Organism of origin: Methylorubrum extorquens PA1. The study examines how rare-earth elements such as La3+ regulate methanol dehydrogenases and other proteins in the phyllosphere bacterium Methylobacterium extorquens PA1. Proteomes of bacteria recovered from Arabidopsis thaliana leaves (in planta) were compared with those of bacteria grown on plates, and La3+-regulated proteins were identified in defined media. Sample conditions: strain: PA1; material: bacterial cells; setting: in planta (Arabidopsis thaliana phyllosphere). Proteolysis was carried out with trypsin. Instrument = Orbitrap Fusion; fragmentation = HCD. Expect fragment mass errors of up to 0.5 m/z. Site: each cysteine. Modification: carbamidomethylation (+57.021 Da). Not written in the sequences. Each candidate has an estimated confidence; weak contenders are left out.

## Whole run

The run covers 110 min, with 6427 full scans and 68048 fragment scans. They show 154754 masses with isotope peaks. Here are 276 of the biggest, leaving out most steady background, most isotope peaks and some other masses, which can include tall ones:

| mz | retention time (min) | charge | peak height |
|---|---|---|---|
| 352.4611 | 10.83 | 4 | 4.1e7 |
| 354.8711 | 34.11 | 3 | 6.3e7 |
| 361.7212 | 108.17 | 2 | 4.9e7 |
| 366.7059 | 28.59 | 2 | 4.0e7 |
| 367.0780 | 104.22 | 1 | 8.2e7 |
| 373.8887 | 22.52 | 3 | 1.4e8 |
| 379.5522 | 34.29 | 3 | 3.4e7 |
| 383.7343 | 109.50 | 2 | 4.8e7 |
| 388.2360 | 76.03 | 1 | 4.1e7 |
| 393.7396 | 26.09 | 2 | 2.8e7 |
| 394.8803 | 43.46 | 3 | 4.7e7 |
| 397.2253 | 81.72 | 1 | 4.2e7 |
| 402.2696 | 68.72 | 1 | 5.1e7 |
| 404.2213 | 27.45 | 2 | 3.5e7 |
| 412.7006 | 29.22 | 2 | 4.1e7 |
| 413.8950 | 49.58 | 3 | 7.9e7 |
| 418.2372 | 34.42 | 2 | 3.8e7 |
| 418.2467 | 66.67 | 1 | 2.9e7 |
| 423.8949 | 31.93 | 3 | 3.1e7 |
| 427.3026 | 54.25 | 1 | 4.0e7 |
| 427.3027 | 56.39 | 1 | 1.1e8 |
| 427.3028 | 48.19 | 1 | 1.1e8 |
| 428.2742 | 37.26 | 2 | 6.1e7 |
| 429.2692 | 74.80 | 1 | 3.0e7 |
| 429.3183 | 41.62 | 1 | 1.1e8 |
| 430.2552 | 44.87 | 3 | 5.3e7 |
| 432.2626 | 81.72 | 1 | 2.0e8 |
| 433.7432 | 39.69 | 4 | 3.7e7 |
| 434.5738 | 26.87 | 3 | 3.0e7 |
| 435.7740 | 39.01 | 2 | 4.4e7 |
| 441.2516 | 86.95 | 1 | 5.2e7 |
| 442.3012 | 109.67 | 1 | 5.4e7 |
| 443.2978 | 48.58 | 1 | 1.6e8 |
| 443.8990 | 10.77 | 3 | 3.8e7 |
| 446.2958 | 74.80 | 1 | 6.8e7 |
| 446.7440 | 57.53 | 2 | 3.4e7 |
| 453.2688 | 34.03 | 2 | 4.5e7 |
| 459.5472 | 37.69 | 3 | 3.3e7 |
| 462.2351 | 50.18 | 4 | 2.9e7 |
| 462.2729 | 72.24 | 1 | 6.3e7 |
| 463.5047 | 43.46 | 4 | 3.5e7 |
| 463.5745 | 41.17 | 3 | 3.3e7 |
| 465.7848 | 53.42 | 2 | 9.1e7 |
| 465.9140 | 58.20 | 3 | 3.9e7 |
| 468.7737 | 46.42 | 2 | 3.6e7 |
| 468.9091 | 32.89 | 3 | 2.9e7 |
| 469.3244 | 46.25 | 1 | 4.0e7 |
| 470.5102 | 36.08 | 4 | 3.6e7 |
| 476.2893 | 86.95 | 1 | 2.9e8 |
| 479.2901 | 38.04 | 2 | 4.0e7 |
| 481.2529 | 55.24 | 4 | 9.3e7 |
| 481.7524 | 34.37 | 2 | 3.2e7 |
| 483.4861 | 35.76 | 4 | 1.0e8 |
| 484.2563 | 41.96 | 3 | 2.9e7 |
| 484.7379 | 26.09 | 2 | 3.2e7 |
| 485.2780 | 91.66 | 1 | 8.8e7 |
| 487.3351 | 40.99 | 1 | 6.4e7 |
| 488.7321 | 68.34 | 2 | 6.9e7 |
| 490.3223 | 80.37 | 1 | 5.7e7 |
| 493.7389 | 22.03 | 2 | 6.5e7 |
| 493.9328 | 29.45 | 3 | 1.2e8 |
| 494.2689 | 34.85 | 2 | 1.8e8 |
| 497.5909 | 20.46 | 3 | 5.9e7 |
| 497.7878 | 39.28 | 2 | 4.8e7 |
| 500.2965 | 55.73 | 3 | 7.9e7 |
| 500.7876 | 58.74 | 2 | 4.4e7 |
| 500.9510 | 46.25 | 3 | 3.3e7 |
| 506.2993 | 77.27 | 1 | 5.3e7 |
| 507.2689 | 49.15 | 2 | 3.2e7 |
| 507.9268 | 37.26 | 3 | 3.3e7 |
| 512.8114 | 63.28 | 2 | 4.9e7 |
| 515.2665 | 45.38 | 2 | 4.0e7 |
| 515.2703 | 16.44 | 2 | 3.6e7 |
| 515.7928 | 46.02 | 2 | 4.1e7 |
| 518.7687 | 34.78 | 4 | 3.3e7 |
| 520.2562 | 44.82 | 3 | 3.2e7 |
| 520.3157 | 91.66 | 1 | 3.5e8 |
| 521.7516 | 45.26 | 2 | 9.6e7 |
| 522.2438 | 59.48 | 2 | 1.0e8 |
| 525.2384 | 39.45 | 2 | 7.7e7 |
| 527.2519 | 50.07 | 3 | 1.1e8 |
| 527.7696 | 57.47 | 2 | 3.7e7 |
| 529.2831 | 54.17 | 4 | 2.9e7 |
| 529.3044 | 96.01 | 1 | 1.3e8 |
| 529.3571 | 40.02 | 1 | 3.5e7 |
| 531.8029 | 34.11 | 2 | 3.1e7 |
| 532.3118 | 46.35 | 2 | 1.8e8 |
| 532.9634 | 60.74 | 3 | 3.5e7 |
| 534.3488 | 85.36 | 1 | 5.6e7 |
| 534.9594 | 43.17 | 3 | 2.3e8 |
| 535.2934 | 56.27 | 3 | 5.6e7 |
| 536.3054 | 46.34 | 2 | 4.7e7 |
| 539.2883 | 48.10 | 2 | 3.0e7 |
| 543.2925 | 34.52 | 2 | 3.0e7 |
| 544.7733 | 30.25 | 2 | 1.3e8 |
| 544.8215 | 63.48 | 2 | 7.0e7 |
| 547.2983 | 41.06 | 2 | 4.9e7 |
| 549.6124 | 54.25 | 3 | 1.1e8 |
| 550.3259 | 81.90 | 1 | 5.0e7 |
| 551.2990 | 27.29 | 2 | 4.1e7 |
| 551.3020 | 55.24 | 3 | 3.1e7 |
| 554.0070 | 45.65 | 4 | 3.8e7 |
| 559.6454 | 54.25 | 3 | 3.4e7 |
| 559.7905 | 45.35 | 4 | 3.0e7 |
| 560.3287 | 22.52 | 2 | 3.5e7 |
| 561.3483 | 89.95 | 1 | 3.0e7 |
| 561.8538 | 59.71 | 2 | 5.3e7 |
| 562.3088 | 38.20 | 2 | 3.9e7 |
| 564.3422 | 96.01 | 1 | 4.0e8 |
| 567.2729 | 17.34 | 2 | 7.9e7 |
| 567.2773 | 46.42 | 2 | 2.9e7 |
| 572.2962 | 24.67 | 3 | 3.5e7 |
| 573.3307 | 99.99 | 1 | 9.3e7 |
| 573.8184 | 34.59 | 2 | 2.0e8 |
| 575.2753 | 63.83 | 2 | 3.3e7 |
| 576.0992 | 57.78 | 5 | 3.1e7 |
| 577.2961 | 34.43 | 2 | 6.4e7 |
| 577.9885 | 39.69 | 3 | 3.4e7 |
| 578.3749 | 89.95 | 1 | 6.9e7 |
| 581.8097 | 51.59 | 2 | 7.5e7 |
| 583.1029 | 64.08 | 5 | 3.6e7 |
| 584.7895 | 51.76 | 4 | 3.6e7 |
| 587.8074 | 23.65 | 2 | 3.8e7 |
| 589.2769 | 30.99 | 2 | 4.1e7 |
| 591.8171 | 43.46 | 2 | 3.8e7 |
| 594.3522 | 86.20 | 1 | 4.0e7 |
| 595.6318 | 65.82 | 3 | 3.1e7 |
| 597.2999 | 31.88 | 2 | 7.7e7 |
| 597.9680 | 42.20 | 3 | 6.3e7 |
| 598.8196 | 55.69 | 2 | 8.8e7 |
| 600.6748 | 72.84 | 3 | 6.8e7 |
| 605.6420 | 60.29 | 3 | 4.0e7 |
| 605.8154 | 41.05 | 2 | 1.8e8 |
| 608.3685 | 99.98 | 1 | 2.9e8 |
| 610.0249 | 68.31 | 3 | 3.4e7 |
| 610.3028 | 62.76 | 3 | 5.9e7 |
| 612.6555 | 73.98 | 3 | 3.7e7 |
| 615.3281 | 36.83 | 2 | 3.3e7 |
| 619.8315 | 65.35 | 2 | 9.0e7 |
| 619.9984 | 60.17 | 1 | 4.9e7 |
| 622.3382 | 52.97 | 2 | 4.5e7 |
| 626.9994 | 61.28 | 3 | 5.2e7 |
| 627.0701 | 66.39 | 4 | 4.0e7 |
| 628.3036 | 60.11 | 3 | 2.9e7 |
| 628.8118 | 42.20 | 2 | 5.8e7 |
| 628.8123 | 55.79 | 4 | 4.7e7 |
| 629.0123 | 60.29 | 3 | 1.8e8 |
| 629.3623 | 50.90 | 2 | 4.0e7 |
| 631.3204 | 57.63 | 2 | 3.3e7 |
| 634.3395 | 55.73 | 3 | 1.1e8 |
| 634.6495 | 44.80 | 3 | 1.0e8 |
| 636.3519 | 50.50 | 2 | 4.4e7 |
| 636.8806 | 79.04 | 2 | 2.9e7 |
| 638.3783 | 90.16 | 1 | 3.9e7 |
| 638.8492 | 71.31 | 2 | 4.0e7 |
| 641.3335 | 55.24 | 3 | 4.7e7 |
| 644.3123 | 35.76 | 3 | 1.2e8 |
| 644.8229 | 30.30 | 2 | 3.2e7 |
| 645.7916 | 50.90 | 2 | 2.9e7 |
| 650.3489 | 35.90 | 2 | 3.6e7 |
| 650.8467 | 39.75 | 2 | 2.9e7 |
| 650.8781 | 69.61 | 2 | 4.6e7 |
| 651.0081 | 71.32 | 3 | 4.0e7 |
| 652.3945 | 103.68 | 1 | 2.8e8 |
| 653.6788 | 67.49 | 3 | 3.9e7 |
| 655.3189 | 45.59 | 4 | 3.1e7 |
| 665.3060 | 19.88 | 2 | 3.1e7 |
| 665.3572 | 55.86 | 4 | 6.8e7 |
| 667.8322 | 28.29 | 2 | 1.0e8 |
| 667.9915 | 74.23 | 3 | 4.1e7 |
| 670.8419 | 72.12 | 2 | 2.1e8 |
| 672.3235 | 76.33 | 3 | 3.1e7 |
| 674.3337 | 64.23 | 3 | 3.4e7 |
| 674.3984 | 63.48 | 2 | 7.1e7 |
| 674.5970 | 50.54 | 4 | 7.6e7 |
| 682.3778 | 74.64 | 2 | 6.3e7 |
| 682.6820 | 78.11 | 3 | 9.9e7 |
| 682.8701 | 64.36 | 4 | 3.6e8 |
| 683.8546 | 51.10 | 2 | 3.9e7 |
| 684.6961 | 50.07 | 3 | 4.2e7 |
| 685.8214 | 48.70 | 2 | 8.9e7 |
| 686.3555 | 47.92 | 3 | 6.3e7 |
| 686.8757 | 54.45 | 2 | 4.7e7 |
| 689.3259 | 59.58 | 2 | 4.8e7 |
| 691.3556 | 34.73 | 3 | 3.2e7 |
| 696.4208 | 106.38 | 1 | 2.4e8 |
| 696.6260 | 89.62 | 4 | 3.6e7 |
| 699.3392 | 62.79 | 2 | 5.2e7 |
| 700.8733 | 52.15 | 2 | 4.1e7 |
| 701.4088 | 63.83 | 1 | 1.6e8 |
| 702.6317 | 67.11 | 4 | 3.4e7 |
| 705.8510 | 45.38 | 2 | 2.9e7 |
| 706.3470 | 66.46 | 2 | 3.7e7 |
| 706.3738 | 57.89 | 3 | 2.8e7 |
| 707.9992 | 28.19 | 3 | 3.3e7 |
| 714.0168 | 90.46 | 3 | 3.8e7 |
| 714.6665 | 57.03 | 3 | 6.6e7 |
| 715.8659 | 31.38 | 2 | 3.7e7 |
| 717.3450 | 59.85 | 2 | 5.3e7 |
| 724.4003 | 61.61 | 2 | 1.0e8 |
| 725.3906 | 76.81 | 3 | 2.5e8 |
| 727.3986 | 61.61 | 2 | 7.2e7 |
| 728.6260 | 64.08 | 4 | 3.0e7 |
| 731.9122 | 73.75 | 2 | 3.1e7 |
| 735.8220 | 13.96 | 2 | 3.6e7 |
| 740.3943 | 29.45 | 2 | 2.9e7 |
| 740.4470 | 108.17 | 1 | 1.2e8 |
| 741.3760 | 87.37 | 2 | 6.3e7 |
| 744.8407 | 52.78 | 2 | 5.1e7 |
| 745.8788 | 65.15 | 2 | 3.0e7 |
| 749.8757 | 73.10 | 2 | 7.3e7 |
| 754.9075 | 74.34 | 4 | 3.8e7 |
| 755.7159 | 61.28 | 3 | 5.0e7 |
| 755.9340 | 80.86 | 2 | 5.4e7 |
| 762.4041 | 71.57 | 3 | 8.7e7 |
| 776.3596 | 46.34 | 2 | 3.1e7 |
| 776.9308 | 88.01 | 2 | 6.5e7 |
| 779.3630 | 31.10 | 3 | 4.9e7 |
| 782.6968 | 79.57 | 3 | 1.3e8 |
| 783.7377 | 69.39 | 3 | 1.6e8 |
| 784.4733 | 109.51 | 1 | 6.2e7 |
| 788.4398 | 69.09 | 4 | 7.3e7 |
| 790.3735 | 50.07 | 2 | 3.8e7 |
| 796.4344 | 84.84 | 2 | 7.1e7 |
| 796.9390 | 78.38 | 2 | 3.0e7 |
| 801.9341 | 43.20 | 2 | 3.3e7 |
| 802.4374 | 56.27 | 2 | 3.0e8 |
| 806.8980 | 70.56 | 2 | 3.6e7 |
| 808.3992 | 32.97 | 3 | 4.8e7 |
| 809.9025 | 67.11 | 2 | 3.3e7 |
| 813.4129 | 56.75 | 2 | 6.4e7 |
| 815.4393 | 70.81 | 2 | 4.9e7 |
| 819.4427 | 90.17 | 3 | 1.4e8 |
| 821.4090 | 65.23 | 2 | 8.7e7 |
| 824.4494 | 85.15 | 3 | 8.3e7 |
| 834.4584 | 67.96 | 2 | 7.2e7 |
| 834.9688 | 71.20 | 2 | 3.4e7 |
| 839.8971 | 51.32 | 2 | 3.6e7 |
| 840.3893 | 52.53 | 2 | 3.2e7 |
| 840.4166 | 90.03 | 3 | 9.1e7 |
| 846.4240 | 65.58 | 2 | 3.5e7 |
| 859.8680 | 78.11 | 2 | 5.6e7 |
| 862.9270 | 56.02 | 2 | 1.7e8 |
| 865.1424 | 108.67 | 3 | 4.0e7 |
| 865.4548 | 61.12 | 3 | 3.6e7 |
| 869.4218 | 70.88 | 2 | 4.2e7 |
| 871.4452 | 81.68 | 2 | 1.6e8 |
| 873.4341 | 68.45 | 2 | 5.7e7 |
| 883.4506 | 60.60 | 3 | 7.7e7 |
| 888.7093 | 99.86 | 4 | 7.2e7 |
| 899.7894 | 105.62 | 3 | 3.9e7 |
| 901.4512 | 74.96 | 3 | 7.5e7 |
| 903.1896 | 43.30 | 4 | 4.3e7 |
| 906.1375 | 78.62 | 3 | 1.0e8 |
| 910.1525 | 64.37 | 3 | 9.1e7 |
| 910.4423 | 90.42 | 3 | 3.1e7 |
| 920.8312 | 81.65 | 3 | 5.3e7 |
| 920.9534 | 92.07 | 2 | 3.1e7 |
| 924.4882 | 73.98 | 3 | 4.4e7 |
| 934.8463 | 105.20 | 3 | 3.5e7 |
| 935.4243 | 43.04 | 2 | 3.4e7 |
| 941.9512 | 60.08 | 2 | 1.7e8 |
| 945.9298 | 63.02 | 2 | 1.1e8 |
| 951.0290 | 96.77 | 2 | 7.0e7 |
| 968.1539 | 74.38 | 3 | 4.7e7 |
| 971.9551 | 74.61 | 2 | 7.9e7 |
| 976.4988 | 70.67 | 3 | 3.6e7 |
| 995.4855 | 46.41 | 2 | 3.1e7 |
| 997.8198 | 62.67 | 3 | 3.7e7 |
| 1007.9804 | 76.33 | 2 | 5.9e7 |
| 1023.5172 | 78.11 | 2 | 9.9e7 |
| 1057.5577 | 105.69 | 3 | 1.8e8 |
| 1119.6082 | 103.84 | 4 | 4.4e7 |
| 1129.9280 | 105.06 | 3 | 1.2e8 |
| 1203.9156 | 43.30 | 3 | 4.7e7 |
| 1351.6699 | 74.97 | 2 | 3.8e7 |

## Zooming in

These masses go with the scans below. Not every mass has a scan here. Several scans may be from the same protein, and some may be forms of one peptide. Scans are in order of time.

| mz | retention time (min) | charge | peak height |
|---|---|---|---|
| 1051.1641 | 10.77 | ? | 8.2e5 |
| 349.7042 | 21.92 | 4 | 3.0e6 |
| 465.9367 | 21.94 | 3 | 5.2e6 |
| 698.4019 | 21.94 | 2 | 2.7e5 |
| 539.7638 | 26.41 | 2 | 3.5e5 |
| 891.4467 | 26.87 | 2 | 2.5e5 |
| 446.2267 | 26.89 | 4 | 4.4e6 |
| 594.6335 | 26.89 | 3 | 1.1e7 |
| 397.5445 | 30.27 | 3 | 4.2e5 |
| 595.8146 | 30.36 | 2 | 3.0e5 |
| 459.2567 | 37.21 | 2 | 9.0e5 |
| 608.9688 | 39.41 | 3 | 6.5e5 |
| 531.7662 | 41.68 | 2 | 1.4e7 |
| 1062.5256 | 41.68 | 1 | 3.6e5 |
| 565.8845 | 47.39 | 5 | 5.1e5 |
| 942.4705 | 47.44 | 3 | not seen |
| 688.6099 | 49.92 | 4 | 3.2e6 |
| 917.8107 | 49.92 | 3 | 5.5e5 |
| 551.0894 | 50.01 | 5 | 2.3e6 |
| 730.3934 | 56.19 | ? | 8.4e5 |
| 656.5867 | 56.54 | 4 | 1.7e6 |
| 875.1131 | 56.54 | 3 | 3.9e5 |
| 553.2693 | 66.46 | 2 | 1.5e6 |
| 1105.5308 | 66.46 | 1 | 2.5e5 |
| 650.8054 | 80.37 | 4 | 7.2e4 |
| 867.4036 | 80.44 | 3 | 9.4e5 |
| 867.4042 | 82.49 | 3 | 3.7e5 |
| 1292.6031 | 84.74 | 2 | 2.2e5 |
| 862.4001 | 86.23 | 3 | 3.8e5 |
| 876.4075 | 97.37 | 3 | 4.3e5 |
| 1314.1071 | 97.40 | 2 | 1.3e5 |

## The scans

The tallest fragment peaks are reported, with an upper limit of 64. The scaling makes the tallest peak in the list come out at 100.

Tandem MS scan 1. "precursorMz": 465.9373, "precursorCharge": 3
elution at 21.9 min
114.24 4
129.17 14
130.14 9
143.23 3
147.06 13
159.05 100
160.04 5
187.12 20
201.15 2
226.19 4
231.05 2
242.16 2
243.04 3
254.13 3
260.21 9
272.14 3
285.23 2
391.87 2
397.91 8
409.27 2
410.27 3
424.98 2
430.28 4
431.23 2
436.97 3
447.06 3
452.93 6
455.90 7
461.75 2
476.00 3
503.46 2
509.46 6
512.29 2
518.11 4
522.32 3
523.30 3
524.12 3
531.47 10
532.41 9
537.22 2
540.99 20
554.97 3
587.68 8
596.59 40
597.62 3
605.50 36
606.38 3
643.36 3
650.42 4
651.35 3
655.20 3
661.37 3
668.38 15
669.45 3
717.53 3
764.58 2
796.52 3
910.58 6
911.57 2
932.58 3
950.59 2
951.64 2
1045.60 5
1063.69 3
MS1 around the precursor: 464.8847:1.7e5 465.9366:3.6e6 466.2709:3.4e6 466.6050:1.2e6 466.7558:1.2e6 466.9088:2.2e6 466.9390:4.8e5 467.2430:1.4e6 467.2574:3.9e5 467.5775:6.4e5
Suggested sequence: SVEGINKHTGILK
Confidence: near certain
Fragment matches: y1 = 147.06 | y2 = 260.21 | y4 = 430.28 | y5 = 531.47 | y6 = 668.38 | y7 = 796.52 | y8 = 910.58 | y8^2+ = 455.90 | y10^2+ = 540.99 | y11^2+ = 605.50 | b2 = 187.12 | y1-H2O = 129.17 | y2-H2O = 242.16 | y6-H2O = 650.42 | y11-H2O^2+ = 596.59 | a2 = 159.05 | y4 iso1 = 431.23 | y6 iso1 = 669.45 | y8 iso1 = 911.57

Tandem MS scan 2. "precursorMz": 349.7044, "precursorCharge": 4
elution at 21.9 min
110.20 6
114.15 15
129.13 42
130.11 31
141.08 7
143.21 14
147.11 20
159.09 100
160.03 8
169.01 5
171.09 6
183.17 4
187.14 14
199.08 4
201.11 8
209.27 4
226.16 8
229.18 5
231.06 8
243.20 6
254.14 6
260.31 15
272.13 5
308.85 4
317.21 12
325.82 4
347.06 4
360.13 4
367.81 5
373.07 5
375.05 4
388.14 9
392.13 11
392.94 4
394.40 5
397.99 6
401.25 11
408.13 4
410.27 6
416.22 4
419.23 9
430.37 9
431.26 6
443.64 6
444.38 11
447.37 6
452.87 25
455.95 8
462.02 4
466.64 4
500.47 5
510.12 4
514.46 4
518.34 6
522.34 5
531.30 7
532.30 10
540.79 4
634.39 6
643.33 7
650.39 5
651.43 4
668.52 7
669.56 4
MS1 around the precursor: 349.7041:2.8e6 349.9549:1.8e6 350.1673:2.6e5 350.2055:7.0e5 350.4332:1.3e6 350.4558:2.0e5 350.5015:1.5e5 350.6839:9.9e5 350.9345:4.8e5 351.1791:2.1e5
Same neutral mass as scan 1, in a different charge state and at about the same time. The peaks in common include that scan's b2, y1, y2, y4, y5, y6 and y8^2+.
Suggested sequence: SVEGINKHTGILK
Confidence: near certain
Fragment matches: y1 = 147.11 | y2 = 260.31 | y4 = 430.37 | y5 = 531.30 | y6 = 668.52 | y8^2+ = 455.95 | b2 = 187.14 | y1-H2O = 129.13 | a2 = 159.09 | imm(H) = 110.20

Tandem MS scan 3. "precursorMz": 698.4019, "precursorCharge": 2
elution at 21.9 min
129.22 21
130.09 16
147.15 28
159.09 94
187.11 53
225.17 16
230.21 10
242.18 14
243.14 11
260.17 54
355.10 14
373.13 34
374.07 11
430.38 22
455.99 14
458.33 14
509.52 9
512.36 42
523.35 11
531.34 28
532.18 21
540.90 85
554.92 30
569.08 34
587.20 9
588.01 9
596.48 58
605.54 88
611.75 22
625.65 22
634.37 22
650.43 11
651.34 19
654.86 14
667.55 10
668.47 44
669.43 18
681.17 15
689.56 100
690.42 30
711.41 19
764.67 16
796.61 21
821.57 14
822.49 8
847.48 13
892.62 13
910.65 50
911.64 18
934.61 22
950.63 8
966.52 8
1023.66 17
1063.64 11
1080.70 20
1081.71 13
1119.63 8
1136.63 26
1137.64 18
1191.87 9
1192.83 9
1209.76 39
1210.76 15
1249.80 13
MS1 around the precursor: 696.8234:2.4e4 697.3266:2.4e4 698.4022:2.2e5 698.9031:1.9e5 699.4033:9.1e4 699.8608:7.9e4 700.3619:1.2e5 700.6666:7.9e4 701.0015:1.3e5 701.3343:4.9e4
The same neutral mass as scan 2, in a different charge state and at about the same time. Shared peaks include that scan's b2, y1, y2, y4, y5, y6 and y8^2+.
Suggested sequence: SVEGINKHTGILK
Confidence: near certain
Fragment matches: y1 = 147.15 | y2 = 260.17 | y4 = 430.38 | y5 = 531.34 | y6 = 668.47 | y7 = 796.61 | y8 = 910.65 | y8^2+ = 455.99 | y9 = 1023.66 | y10 = 1080.70 | y10^2+ = 540.90 | y11 = 1209.76 | y11^2+ = 605.54 | y12^2+ = 654.86 | b2 = 187.11 | b4 = 373.13 | b9 = 966.52 | b11 = 1136.63 | b11^2+ = 569.08 | b12 = 1249.80 | y1-H2O = 129.22 | y2-H2O = 242.18 | y6-H2O = 650.43 | y10-NH3 = 1063.64 | y11-H2O^2+ = 596.48 | b4-H2O = 355.10 | b7-NH3 = 711.41 | b8-H2O = 847.48 | b11-NH3 = 1119.63 | a2 = 159.09 | a5 = 458.33 | y9^2+ or b10^2+ = 512.36 | prec-H2O^2+ = 689.56 | b4 iso1 = 374.07 | y6 iso1 = 669.43 | y8 iso1 = 911.64 | y10 iso1 = 1081.71 | b11 iso1 = 1137.64 | y11 iso1 = 1210.76

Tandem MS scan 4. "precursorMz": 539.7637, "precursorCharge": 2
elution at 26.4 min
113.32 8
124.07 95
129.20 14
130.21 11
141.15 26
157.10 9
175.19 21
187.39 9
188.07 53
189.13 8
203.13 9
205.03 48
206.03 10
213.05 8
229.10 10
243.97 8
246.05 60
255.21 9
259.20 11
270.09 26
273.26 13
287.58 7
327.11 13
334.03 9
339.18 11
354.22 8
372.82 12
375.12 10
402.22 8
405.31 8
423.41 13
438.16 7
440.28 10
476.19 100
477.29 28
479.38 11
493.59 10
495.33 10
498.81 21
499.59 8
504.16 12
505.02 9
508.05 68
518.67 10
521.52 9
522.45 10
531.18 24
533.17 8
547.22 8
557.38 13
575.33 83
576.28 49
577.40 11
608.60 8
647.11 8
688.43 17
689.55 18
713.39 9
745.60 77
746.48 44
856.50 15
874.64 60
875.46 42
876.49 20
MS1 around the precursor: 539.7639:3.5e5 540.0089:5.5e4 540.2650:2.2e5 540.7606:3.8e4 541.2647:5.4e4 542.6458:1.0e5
Suggested sequence: GM[Oxidation]EGLVTEAR
Confidence: near certain
Fragment matches: y1 = 175.19 | y2 = 246.05 | y3 = 375.12 | y4 = 476.19 | y5 = 575.33 | y6 = 688.43 | y7 = 745.60 | y8 = 874.64 | b2 = 205.03 | b3 = 334.03 | b5 = 504.16 | y1-H2O = 157.10 | y2-NH3 = 229.10 | y8-H2O = 856.50 | y4 iso1 = 477.29 | y7 iso1 = 746.48 | y8 iso1 = 875.46

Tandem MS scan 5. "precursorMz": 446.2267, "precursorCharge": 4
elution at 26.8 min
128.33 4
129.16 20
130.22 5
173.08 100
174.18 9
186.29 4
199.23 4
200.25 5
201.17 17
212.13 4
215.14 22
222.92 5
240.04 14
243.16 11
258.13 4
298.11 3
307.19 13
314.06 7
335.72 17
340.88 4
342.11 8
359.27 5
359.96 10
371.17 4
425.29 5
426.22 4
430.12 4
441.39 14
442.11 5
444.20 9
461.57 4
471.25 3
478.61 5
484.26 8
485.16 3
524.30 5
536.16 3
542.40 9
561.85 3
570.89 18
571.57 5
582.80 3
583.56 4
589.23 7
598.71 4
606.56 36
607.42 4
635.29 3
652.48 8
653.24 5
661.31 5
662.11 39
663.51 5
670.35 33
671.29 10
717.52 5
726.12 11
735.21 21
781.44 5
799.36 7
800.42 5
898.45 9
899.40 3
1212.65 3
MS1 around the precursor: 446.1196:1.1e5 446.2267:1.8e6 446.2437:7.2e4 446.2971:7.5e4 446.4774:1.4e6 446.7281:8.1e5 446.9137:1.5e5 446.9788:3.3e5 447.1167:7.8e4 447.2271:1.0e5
Suggested sequence: SLIEQAGGKVEPEHCK
Confidence: near certain
Fragment matches: y2 = 307.19 | y3 = 444.20 | y5 = 670.35 | y5^2+ = 335.72 | y6 = 799.36 | y7 = 898.45 | y9^2+ = 542.40 | y10^2+ = 570.89 | y11^2+ = 606.56 | y13^2+ = 735.21 | b2 = 201.17 | y1-H2O = 129.16 | y6-H2O = 781.44 | y10-H2O^2+ = 561.85 | y13-H2O^2+ = 726.12 | b4-H2O = 425.29 | a2 = 173.08 | y5 iso1 = 671.29 | y6 iso1 = 800.42 | y7 iso1 = 899.40

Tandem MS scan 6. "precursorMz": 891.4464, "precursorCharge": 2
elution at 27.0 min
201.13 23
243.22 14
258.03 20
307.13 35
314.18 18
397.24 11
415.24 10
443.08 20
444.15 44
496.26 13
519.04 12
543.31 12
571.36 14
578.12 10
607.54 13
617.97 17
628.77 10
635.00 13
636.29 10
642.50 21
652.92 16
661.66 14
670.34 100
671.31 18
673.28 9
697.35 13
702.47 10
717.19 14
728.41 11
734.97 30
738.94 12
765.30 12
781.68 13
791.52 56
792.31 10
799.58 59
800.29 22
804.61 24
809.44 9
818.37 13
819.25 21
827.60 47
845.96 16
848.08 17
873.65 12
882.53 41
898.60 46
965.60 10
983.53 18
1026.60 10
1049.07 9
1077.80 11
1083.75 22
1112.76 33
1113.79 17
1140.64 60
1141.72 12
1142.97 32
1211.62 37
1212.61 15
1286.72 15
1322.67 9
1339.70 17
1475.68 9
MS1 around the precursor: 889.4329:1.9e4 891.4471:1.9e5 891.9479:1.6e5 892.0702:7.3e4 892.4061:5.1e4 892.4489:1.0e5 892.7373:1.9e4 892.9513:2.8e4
Same neutral mass as scan 5, at another charge and at about the same time. The peaks in common include scan 5's b2, y2, y3, y5, y6, y7 and y13^2+.
Suggested sequence: SLIEQAGGKVEPEHCK
Confidence: near certain
Fragment matches: y2 = 307.13 | y3 = 444.15 | y5 = 670.34 | y6 = 799.58 | y7 = 898.60 | y8 = 1026.60 | y9 = 1083.75 | y10 = 1140.64 | y11 = 1211.62 | y12 = 1339.70 | y13^2+ = 734.97 | y14^2+ = 791.52 | y15^2+ = 848.08 | b2 = 201.13 | b3 = 314.18 | b5 = 571.36 | b6 = 642.50 | b10 = 983.53 | b11 = 1112.76 | b14 = 1475.68 | y12-NH3 = 1322.67 | b10-H2O = 965.60 | a4 = 415.24 | a5 = 543.31 | b4 or b9^2+ = 443.08 | prec-H2O^2+ = 882.53 | y5 iso1 = 671.31 | b11 iso1 = 1113.79 | y10 iso1 = 1141.72 | y11 iso1 = 1212.61

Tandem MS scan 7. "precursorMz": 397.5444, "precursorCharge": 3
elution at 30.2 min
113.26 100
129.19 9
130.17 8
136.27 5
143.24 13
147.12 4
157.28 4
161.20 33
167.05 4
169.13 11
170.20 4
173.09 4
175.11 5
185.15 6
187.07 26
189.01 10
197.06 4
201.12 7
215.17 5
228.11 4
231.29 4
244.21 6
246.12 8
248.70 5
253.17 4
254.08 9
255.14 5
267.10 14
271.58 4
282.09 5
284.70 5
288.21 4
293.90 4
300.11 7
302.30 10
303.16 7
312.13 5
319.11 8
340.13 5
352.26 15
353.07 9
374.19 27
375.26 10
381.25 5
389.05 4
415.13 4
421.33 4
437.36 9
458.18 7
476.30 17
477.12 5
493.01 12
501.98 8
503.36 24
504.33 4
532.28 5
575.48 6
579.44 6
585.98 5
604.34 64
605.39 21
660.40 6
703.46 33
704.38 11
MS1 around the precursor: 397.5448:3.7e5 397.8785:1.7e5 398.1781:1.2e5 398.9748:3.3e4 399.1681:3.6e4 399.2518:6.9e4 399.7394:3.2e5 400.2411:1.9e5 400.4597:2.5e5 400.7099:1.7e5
Suggested sequence: GMEGLVTEARK
Confidence: near certain
Fragment matches: y1 = 147.12 | y3 = 374.19 | y4 = 503.36 | y5 = 604.34 | y6 = 703.46 | y6^2+ = 352.26 | y8^2+ = 437.36 | y9^2+ = 501.98 | b2 = 189.01 | y1-H2O = 129.19 | y9-H2O^2+ = 493.01 | a2 = 161.20 | y4 iso1 = 504.33 | y5 iso1 = 605.39 | y6 iso1 = 704.38

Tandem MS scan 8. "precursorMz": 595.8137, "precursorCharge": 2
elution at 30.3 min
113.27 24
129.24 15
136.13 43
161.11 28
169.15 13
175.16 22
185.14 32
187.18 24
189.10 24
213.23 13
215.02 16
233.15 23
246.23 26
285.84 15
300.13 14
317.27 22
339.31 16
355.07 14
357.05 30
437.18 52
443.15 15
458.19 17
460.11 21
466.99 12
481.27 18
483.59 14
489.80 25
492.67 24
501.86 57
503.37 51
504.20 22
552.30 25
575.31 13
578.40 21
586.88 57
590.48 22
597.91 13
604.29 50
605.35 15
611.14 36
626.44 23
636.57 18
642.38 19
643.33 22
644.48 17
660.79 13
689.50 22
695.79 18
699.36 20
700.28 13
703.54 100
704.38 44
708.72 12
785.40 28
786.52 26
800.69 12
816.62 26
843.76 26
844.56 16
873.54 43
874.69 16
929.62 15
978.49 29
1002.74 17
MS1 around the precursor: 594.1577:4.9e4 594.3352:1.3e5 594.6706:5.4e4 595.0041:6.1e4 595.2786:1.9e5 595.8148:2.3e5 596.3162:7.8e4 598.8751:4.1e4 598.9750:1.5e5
The same neutral mass as scan 7, in a different charge state and at about the same time. Recurring here: that scan's b2, y4, y5, y6, y8^2+ and y9^2+.
Suggested sequence: GMEGLVTEARK
Confidence: near certain
Fragment matches: y4 = 503.37 | y5 = 604.29 | y6 = 703.54 | y7 = 816.62 | y8 = 873.54 | y8^2+ = 437.18 | y9 = 1002.74 | y9^2+ = 501.86 | b2 = 189.10 | b3-H2O = 300.13 | b4-H2O = 357.05 | a2 = 161.11 | prec-H2O^2+ = 586.88 | y4 iso1 = 504.20 | y5 iso1 = 605.35 | y6 iso1 = 704.38 | y8 iso1 = 874.69

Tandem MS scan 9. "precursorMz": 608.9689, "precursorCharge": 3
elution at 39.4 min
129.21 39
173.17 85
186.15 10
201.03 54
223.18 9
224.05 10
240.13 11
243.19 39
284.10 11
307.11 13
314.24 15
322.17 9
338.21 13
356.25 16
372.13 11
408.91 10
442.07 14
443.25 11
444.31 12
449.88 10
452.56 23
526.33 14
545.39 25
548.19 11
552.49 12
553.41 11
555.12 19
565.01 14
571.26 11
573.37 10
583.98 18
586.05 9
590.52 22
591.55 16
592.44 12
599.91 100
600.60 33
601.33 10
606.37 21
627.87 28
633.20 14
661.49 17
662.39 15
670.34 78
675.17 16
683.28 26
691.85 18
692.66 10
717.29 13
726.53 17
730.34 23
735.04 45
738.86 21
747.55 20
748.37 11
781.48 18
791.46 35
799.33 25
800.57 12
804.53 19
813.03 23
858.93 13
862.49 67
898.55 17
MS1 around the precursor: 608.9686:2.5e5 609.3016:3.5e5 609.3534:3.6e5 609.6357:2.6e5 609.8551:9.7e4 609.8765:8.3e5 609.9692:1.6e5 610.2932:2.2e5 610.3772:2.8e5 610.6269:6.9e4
Compared with scan 6, the neutral mass is about 43.01 Da heavier. The peaks in common include that scan's b2, b3, b5, y2, y3, y5, y6 and y7. Moved by the same mass, divided by the ion's charge: scan 6's y14^2+ to 813.03.
Suggested sequence: SLIEQAGGK[Carbamyl]VEPEHCK
Confidence: very likely
Fragment matches: y2 = 307.11 | y3 = 444.31 | y4 = 573.37 | y5 = 670.34 | y6 = 799.33 | y7 = 898.55 | y7^2+ = 449.88 | y11^2+ = 627.87 | y14^2+ = 813.03 | b2 = 201.03 | b3 = 314.24 | b5 = 571.26 | y1-H2O = 129.21 | a2 = 173.17

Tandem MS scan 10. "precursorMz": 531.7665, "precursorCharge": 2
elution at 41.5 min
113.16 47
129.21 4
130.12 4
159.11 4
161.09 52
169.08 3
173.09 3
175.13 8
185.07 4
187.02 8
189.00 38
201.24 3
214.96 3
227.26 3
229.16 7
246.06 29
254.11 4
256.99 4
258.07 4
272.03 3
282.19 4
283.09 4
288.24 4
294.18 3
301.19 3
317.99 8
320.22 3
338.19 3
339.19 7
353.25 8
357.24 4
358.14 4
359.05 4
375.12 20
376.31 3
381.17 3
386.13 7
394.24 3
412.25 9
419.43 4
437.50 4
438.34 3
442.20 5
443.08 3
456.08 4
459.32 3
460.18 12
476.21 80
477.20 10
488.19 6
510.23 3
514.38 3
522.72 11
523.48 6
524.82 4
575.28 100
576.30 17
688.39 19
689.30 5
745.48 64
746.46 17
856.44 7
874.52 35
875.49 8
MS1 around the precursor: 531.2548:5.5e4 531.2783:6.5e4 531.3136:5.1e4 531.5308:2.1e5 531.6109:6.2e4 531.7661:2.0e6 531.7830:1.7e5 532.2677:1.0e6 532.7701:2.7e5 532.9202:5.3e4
Relative to scan 4, this peptide measures about 15.99 Da lighter. Recurring here: scan 4's y1, y2, y4, y5, y7 and y8. Moved by the same mass: scan 4's b2 to 189.00, b3 to 317.99, b5 to 488.19.
Suggested sequence: GMEGLVTEAR
Confidence: near certain
Fragment matches: y1 = 175.13 | y2 = 246.06 | y4 = 476.21 | y5 = 575.28 | y7 = 745.48 | y8 = 874.52 | b2 = 189.00 | b3 = 317.99 | b5 = 488.19 | y2-NH3 = 229.16 | y8-H2O = 856.44 | a2 = 161.09 | a5 = 460.18 | b4 or y3 = 375.12 | y6 or b7 = 688.39 | prec-H2O^2+ = 522.72 | y4 iso1 = 477.20 | y5 iso1 = 576.30 | y7 iso1 = 746.46 | y8 iso1 = 875.49

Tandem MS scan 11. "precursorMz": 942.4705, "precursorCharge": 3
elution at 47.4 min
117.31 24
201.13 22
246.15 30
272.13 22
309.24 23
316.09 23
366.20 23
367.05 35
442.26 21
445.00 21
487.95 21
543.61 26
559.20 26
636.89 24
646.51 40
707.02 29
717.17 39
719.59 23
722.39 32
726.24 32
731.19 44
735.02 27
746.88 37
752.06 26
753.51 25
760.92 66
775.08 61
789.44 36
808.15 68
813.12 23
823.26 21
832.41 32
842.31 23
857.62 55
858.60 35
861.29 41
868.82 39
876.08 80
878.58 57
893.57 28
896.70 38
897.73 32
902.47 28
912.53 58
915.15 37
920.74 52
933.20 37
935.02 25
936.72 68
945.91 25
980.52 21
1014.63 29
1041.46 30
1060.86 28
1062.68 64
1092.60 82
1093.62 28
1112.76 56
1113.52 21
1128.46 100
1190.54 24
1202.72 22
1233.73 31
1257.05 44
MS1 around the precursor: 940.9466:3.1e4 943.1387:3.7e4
Compared with scan 6, the neutral mass is about 1043.51 Da heavier. Shared peaks include that scan's b2 and b11. Moved by the same mass, divided by the ion's charge: scan 6's y13^2+ to 1257.05 (y23^2+ here).
Suggested sequence: SLIEQAGGKVEPEHCKGMEGLVTEAR
Confidence: very likely
Fragment matches: y2 = 246.15 | y10 = 1062.68 | y11 = 1190.54 | y15^2+ = 857.62 | y20^2+ = 1092.60 | y21^2+ = 1128.46 | y23^2+ = 1257.05 | y24^3+ = 876.08 | b2 = 201.13 | b11 = 1112.76 | b19^2+ = 1041.46 | prec-H2O^3+ = 936.72

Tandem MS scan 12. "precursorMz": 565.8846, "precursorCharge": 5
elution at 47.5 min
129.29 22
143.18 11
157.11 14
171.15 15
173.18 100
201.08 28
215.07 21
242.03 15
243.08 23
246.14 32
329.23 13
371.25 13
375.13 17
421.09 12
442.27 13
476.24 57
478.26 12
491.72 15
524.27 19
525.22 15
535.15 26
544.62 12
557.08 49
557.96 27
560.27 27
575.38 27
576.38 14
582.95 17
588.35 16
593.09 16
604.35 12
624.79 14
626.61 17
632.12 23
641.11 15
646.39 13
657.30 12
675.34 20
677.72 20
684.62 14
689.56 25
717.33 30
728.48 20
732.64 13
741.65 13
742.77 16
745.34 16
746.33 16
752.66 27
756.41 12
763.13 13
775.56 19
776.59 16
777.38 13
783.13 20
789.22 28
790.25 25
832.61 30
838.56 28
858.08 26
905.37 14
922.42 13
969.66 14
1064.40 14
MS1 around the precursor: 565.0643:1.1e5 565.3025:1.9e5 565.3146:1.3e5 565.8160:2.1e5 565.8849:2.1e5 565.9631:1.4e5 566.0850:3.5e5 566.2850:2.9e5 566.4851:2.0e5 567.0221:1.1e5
Relative to scan 10, this peptide measures about 1762.87 Da heavier. Shared peaks include scan 10's y2, y4, y5 and y7.
Suggested sequence: SLIEQAGGKVEPEHCKGMEGLVTEAR
Confidence: near certain
Fragment matches: y2 = 246.14 | y3 = 375.13 | y4 = 476.24 | y5 = 575.38 | y7 = 745.34 | y16^2+ = 922.42 | y19^2+ = 1064.40 | b2 = 201.08 | b8 = 756.41 | b11^2+ = 557.08 | y1-H2O = 157.11 | a2 = 173.18

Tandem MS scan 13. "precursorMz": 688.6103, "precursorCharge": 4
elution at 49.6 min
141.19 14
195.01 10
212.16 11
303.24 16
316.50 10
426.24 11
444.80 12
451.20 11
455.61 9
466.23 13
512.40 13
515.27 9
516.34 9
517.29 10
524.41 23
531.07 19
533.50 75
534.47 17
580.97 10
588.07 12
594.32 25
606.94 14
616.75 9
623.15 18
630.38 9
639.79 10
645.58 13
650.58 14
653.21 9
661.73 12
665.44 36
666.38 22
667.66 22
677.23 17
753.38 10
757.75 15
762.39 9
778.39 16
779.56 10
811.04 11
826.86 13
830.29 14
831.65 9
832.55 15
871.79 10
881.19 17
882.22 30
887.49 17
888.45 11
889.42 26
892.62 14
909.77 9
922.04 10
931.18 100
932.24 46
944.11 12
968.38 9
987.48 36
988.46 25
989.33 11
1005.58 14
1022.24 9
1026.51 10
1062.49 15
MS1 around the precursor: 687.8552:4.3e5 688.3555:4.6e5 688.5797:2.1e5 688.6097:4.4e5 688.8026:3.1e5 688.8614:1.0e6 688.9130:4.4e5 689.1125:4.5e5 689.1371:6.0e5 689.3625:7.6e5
Suggested sequence: KHASEEAPQDGQLRDVVIIAQYQR
Confidence: near certain
Fragment matches: y2 = 303.24 | y3 = 466.23 | y4 = 594.32 | y5 = 665.44 | y6 = 778.39 | y14^2+ = 830.29 | y15^2+ = 887.49 | b7 = 753.38 | b12^2+ = 639.79 | b17^2+ = 931.18 | b18^2+ = 987.48 | y6 iso1 = 779.56

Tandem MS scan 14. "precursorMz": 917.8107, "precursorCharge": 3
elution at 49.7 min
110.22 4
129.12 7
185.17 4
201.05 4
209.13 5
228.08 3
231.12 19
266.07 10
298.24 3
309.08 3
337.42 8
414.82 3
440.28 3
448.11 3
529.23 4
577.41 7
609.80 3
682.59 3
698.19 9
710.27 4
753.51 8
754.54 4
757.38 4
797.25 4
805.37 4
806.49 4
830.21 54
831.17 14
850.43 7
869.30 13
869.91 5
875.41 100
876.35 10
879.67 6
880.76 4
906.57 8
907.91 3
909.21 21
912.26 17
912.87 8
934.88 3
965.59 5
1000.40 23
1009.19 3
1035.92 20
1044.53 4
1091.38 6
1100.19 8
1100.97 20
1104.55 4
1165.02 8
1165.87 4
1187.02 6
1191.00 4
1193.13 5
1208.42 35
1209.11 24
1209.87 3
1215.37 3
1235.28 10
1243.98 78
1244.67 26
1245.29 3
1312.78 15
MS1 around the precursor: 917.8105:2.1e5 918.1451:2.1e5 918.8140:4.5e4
Suggested sequence: KHASEEAPQDGQLRDVVIIAQYQR
Confidence: very likely
Fragment matches: y14^2+ = 830.21 | y17^2+ = 1000.40 | y18^2+ = 1035.92 | y19^2+ = 1100.19 | y20^2+ = 1165.02 | y21^2+ = 1208.42 | y22^2+ = 1243.98 | y23^3+ = 875.41 | b2 = 266.07 | b3 = 337.42 | b6 = 682.59 | b7 = 753.51 | b8 = 850.43 | y4-NH3 = 577.41 | prec-H2O^3+ = 912.26 | imm(H) = 110.22 | b7 iso1 = 754.54

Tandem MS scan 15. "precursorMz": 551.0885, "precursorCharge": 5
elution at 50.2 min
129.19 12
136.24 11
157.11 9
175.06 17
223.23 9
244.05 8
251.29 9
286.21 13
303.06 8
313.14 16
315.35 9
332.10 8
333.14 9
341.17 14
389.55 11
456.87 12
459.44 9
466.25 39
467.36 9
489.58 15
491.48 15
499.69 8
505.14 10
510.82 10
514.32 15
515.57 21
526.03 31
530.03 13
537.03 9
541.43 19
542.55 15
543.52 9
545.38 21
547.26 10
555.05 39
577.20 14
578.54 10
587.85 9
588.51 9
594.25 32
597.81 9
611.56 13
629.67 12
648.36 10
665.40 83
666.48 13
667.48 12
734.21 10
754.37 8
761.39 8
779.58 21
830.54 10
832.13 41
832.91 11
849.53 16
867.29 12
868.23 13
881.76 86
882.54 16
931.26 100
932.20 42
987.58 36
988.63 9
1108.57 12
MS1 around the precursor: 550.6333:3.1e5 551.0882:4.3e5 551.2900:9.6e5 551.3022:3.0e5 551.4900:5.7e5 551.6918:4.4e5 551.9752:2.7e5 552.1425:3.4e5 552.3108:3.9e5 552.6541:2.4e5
Same neutral mass as scan 13, in a different charge state. The peaks in common include scan 13's b17^2+, b18^2+, y2, y3, y4 and y5.
Suggested sequence: KHASEEAPQDGQLRDVVIIAQYQR
Confidence: near certain
Fragment matches: y1 = 175.06 | y2 = 303.06 | y3 = 466.25 | y4 = 594.25 | y5 = 665.40 | y9^2+ = 545.38 | b10^2+ = 547.26 | b15^2+ = 832.13 | b15^3+ = 555.05 | b16^2+ = 881.76 | b17^2+ = 931.26 | b18^2+ = 987.58 | y1-H2O = 157.11 | y2-NH3 = 286.21 | y5-NH3 = 648.36 | y6-NH3 = 761.39 | imm(Y) = 136.24 | y3 iso1 = 467.36 | y5 iso1 = 666.48

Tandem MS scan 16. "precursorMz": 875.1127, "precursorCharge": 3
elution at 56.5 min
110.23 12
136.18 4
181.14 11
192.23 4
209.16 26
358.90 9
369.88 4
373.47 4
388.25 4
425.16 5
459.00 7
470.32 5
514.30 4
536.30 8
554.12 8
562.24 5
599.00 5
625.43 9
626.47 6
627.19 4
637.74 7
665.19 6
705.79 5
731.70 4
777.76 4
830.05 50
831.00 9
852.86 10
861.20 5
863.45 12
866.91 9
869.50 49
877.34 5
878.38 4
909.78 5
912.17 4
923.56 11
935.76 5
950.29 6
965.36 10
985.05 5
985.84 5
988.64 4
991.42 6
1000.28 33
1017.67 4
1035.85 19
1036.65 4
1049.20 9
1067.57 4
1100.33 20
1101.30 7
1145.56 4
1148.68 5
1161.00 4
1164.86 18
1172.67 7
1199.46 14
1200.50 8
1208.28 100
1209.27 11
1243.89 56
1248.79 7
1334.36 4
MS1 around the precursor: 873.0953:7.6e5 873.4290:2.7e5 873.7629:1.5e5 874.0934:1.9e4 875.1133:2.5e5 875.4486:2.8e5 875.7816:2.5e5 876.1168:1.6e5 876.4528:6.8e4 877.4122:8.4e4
Relative to scan 15, this peptide measures about 128.09 Da lighter. The peaks in common include that scan's y5. Moved by the same mass, divided by the ion's charge: that scan's b17^2+ to 866.91 (b16^2+ here), b18^2+ to 923.56 (b17^2+ here).
Suggested sequence: HASEEAPQDGQLRDVVIIAQYQR
Confidence: near certain
Fragment matches: y5 = 665.19 | y14^2+ = 830.05 | y17^2+ = 1000.28 | y18^2+ = 1035.85 | y19^2+ = 1100.33 | y20^2+ = 1164.86 | y21^2+ = 1208.28 | y22^2+ = 1243.89 | b2 = 209.16 | b4 = 425.16 | b5 = 554.12 | b6 = 625.43 | b9 = 965.36 | b16^2+ = 866.91 | b17^2+ = 923.56 | b21^2+ = 1161.00 | b5-H2O = 536.30 | a2 = 181.14 | y21-H2O^2+ or y21-NH3^2+ = 1199.46 | prec-H2O^3+ = 869.50 | imm(H) = 110.23 | imm(Y) = 136.18

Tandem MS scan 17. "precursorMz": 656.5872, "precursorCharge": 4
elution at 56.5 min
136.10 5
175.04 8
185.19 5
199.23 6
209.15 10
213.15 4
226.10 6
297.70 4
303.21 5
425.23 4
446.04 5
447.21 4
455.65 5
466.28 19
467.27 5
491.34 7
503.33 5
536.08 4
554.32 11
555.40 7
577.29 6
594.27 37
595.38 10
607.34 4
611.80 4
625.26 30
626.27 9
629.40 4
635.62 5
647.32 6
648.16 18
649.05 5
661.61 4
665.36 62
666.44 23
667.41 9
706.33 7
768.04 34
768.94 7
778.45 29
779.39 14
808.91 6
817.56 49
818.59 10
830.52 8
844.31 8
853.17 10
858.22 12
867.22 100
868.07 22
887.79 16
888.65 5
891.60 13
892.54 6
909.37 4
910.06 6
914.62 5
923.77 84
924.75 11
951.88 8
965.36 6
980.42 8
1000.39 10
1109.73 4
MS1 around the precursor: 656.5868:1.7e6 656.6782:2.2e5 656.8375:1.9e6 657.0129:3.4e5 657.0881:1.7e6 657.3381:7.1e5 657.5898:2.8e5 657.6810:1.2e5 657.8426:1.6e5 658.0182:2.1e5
Same neutral mass as scan 16, in a different charge state and at about the same time. Recurring here: scan 16's b4, b5, b6, b9, b16^2+, b17^2+, y5 and y17^2+.
Suggested sequence: HASEEAPQDGQLRDVVIIAQYQR
Confidence: near certain
Fragment matches: y1 = 175.04 | y2 = 303.21 | y3 = 466.28 | y4 = 594.27 | y4^2+ = 297.70 | y5 = 665.36 | y6 = 778.45 | y7 = 891.60 | y15^2+ = 887.79 | y16^2+ = 951.88 | y17^2+ = 1000.39 | b2 = 209.15 | b4 = 425.23 | b4^2+ = 213.15 | b5 = 554.32 | b6 = 625.26 | b9 = 965.36 | b14^2+ = 768.04 | b15^2+ = 817.56 | b16^2+ = 867.22 | b17^2+ = 923.77 | b18^2+ = 980.42 | y4-NH3 = 577.29 | y5-H2O = 647.32 | b6-H2O = 607.34 | b16-H2O^2+ = 858.22 | b17-H2O^2+ = 914.62 | imm(Y) = 136.10 | y3 iso1 = 467.27 | y4 iso1 = 595.38 | b6 iso1 = 626.27 | y5 iso1 = 666.44 | y6 iso1 = 779.39 | y7 iso1 = 892.54

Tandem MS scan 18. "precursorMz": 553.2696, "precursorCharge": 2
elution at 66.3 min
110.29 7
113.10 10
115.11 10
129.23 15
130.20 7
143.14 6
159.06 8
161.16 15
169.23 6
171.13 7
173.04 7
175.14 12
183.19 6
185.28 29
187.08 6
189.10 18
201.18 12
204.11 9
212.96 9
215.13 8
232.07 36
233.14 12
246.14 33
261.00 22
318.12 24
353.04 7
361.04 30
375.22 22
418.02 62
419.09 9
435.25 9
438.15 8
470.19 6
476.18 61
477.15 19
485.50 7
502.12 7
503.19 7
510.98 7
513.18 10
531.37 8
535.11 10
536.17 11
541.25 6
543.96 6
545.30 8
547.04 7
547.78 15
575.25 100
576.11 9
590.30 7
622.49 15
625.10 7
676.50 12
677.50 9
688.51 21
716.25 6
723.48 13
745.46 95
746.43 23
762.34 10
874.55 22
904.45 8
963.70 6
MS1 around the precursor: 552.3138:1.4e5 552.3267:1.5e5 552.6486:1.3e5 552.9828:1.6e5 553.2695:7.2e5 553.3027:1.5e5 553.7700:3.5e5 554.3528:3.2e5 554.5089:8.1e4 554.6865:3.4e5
Compared with scan 10, this peptide measures about 43.01 Da heavier. The peaks in common include scan 10's y1, y2, y4, y5, y7 and y8. Moved by the same mass: that scan's b2 to 232.07, b3 to 361.04, b5 to 531.37.
Suggested sequence: [Carbamyl]-GMEGLVTEAR
Confidence: very likely
Fragment matches: y1 = 175.14 | y2 = 246.14 | y3 = 375.22 | y4 = 476.18 | y5 = 575.25 | y6 = 688.51 | y7 = 745.46 | y8 = 874.55 | b2 = 232.07 | b3 = 361.04 | b4 = 418.02 | b5 = 531.37 | b5-H2O = 513.18 | a2 = 204.11 | b4 iso1 = 419.09 | y4 iso1 = 477.15 | y5 iso1 = 576.11 | y7 iso1 = 746.43

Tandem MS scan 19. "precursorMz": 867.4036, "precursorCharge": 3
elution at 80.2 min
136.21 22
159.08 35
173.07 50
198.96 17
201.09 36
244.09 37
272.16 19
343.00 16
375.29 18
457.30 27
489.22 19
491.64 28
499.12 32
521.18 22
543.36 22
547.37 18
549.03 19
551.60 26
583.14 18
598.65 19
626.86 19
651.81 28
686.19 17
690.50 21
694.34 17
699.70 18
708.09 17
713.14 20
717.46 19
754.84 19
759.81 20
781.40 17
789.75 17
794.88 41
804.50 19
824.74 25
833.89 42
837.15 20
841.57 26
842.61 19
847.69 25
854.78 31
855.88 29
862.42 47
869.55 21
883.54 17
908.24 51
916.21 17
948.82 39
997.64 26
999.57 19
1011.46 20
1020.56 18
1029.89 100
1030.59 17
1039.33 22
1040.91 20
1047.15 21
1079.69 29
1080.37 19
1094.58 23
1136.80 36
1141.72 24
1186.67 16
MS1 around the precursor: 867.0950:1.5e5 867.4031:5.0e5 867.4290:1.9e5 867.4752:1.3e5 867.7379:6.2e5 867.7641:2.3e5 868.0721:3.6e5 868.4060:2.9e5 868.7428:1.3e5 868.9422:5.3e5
Suggested sequence: SLQDVYLDELKDSWSANDQM[Oxidation]AR
Confidence: very likely
Fragment matches: y4 = 521.18 | y8 = 908.24 | y9 = 1094.58 | y12^2+ = 713.14 | y14^2+ = 833.89 | y17^2+ = 1029.89 | y19^2+ = 1136.80 | b2 = 201.09 | b5 = 543.36 | b18^2+ = 1040.91 | a2 = 173.07 | imm(Y) = 136.21 | imm(W) = 159.08

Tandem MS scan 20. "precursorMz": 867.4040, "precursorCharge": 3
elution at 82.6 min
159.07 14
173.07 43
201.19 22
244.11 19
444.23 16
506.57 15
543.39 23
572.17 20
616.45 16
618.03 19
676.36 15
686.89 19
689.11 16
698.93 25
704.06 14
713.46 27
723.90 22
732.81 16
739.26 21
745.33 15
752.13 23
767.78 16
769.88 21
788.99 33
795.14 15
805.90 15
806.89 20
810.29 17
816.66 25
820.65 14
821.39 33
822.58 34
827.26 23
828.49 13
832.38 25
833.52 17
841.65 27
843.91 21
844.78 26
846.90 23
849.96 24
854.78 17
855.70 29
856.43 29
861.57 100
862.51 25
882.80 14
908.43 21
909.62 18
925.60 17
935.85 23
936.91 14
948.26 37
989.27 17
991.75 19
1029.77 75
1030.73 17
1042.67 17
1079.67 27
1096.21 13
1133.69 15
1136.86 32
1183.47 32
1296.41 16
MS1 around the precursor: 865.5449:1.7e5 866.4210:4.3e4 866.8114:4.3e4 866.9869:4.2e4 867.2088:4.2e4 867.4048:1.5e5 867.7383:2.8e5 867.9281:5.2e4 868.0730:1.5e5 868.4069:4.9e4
The same precursor as scan 19, but 2 min later. The peaks in common include scan 19's b2, b5, y8, y17^2+ and y19^2+.
Suggested sequence: SLQDVYLDELKDSWSANDQM[Oxidation]AR
Confidence: very likely
Fragment matches: y7 = 821.39 | y8 = 908.43 | y11 = 1296.41 | y16^2+ = 948.26 | y17^2+ = 1029.77 | y17^3+ = 686.89 | y19^2+ = 1136.86 | b2 = 201.19 | b4 = 444.23 | b5 = 543.39 | b14^2+ = 846.90 | a2 = 173.07 | prec-H2O^3+ = 861.57 | imm(W) = 159.07

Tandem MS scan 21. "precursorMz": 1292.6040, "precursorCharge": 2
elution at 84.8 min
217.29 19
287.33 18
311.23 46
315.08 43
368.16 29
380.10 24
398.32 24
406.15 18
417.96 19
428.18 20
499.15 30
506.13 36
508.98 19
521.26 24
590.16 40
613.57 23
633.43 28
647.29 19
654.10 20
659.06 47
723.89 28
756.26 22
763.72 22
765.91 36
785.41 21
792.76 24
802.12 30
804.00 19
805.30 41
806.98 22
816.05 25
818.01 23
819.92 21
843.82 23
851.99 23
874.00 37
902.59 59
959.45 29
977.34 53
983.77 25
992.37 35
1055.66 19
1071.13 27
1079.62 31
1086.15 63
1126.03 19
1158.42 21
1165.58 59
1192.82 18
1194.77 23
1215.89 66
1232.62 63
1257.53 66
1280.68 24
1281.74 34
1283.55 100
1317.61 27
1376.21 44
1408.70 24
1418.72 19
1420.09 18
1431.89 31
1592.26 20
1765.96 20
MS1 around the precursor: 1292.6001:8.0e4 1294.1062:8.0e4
Suggested sequence: SLQDVYLDELKDSWSANDQMAR
Confidence: very likely
Fragment matches: y7 = 805.30 | y10 = 1165.58 | y11 = 1280.68 | y12 = 1408.70 | y15 = 1765.96 | y18^2+ = 1071.13 | y20^2+ = 1192.82 | b3-H2O = 311.23 | b10-H2O = 1158.42 | prec-H2O^2+ = 1283.55

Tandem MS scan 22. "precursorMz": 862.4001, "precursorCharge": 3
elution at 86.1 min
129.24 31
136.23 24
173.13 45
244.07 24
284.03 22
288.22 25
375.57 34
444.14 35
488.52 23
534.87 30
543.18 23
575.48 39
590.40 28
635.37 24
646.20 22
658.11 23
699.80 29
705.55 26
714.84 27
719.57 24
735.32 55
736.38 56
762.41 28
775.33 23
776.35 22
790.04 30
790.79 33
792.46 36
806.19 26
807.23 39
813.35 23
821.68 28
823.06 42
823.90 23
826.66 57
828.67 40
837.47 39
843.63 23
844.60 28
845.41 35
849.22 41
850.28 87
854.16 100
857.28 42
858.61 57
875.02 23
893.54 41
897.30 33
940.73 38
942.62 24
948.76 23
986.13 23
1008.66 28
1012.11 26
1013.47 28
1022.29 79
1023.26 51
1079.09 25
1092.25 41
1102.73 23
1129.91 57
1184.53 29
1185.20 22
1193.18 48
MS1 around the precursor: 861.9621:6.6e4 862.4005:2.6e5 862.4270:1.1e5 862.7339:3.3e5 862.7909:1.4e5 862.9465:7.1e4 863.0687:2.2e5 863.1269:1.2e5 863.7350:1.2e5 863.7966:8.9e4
Compared with scan 19, this peptide measures about 15.01 Da lighter. Recurring here: scan 19's b5. Shifted by that mass, divided by the ion's charge: scan 19's y8 to 893.54, y12^2+ to 705.55, y14^2+ to 826.66, y17^2+ to 1022.29.
Suggested sequence: SLQDVYLDELKDSWSAN[Deamidated]DQMAR
Confidence: toss-up
Other contenders: SLQDVYLDELKDSWSANDQ[Deamidated]MAR [long shot]
Same sequence; the site is what is uncertain.
Fragment matches (best match): y6 = 735.32 | y7 = 806.19 | y8 = 893.54 | y12^2+ = 705.55 | y14^2+ = 826.66 | y16^2+ = 940.73 | y17^2+ = 1022.29 | y18^3+ = 714.84 | y20^2+ = 1193.18 | b4 = 444.14 | b5 = 543.18 | y15-H2O^2+ = 875.02 | a2 = 173.13 | imm(Y) = 136.23

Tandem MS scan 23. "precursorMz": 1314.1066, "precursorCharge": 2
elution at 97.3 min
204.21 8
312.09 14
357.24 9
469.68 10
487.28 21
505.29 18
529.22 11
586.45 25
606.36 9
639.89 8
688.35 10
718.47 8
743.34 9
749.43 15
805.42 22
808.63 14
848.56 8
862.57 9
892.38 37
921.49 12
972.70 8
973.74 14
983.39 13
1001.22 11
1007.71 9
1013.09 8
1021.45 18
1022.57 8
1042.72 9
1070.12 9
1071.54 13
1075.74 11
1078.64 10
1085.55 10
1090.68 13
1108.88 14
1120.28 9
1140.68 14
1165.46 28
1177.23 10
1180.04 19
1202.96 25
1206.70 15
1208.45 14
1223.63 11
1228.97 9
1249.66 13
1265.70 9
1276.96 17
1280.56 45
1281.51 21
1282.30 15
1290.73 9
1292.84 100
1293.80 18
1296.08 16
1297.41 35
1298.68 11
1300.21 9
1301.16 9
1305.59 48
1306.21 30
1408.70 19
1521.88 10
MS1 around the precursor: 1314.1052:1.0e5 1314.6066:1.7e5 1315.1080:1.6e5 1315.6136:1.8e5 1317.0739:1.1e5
Compared with scan 21, the neutral mass is about 43.01 Da heavier. Shared peaks include scan 21's y7, y10, y11 and y12.
Suggested sequence: [Carbamyl]-SLQDVYLDELKDSWSANDQMAR
Confidence: very likely
Fragment matches: y4 = 505.29 | y7 = 805.42 | y8 = 892.38 | y10 = 1165.46 | y11 = 1280.56 | y12 = 1408.70 | y17^2+ = 1021.45 | b4 = 487.28 | b5 = 586.45 | b6 = 749.43 | b7 = 862.57 | y9 or a9 = 1078.64 | y11 iso1 = 1281.51

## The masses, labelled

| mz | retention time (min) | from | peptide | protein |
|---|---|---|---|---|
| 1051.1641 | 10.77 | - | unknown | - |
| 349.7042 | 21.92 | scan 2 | SVEGINKHTGILK | Ferritin-like domain-containing protein (A0A1P8QJF5) |
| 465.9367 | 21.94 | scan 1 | SVEGINKHTGILK | Ferritin-like domain-containing protein (A0A1P8QJF5) |
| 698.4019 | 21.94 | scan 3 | SVEGINKHTGILK | Ferritin-like domain-containing protein (A0A1P8QJF5) |
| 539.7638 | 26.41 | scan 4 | GM[Oxidation]EGLVTEAR | Ferritin-like domain-containing protein (A0A1P8QJF5) |
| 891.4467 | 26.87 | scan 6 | SLIEQAGGKVEPEHCK | Ferritin-like domain-containing protein (A0A1P8QJF5) |
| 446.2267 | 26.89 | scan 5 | SLIEQAGGKVEPEHCK | Ferritin-like domain-containing protein (A0A1P8QJF5) |
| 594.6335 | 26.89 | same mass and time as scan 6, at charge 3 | SLIEQAGGKVEPEHCK | Ferritin-like domain-containing protein (A0A1P8QJF5) |
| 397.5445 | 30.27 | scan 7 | GMEGLVTEARK | Ferritin-like domain-containing protein (A0A1P8QJF5) |
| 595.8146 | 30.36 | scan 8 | GMEGLVTEARK | Ferritin-like domain-containing protein (A0A1P8QJF5) |
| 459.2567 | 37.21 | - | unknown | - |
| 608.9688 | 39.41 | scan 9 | SLIEQAGGK[Carbamyl]VEPEHCK | Ferritin-like domain-containing protein (A0A1P8QJF5) |
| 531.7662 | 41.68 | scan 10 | GMEGLVTEAR | Ferritin-like domain-containing protein (A0A1P8QJF5) |
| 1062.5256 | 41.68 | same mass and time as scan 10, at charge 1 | GMEGLVTEAR | Ferritin-like domain-containing protein (A0A1P8QJF5) |
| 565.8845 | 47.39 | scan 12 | SLIEQAGGKVEPEHCKGMEGLVTEAR | Ferritin-like domain-containing protein (A0A1P8QJF5) |
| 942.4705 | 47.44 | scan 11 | SLIEQAGGKVEPEHCKGMEGLVTEAR | Ferritin-like domain-containing protein (A0A1P8QJF5) |
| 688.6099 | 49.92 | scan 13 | KHASEEAPQDGQLRDVVIIAQYQR | Ferritin-like domain-containing protein (A0A1P8QJF5) |
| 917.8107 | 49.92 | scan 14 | KHASEEAPQDGQLRDVVIIAQYQR | Ferritin-like domain-containing protein (A0A1P8QJF5) |
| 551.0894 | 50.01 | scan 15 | KHASEEAPQDGQLRDVVIIAQYQR | Ferritin-like domain-containing protein (A0A1P8QJF5) |
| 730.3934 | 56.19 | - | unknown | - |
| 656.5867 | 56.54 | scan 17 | HASEEAPQDGQLRDVVIIAQYQR | Ferritin-like domain-containing protein (A0A1P8QJF5) |
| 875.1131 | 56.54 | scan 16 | HASEEAPQDGQLRDVVIIAQYQR | Ferritin-like domain-containing protein (A0A1P8QJF5) |
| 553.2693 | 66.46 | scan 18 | [Carbamyl]-GMEGLVTEAR | Ferritin-like domain-containing protein (A0A1P8QJF5) |
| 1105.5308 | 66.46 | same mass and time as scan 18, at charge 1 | [Carbamyl]-GMEGLVTEAR | Ferritin-like domain-containing protein (A0A1P8QJF5) |
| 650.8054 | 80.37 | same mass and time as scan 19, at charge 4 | SLQDVYLDELKDSWSANDQM[Oxidation]AR | Ferritin-like domain-containing protein (A0A1P8QJF5) |
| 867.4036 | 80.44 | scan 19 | SLQDVYLDELKDSWSANDQM[Oxidation]AR | Ferritin-like domain-containing protein (A0A1P8QJF5) |
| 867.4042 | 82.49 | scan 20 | SLQDVYLDELKDSWSANDQM[Oxidation]AR | Ferritin-like domain-containing protein (A0A1P8QJF5) |
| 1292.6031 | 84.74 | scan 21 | SLQDVYLDELKDSWSANDQMAR | Ferritin-like domain-containing protein (A0A1P8QJF5) |
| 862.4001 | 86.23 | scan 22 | SLQDVYLDELKDSWSAN[Deamidated]DQMAR (uncertain) | Ferritin-like domain-containing protein (A0A1P8QJF5), if the peptide is right |
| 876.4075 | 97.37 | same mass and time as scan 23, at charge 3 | [Carbamyl]-SLQDVYLDELKDSWSANDQMAR | Ferritin-like domain-containing protein (A0A1P8QJF5) |
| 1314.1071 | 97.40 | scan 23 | [Carbamyl]-SLQDVYLDELKDSWSANDQMAR | Ferritin-like domain-containing protein (A0A1P8QJF5) |

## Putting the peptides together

- Scans 1, 2, 3, 4, 5, 6, 7, 8, 9, 10, 11, 12, 13, 14, 15, 16, 17, 18, 19, 20, 21 and 23: 8 peptides of Ferritin-like domain-containing protein (KEC54_06445, A0A1P8QJF5, Methylorubrum extorquens). These scans cover residues 6-27 and 48-110 of its 165 residues. Scan 22 may belong here too.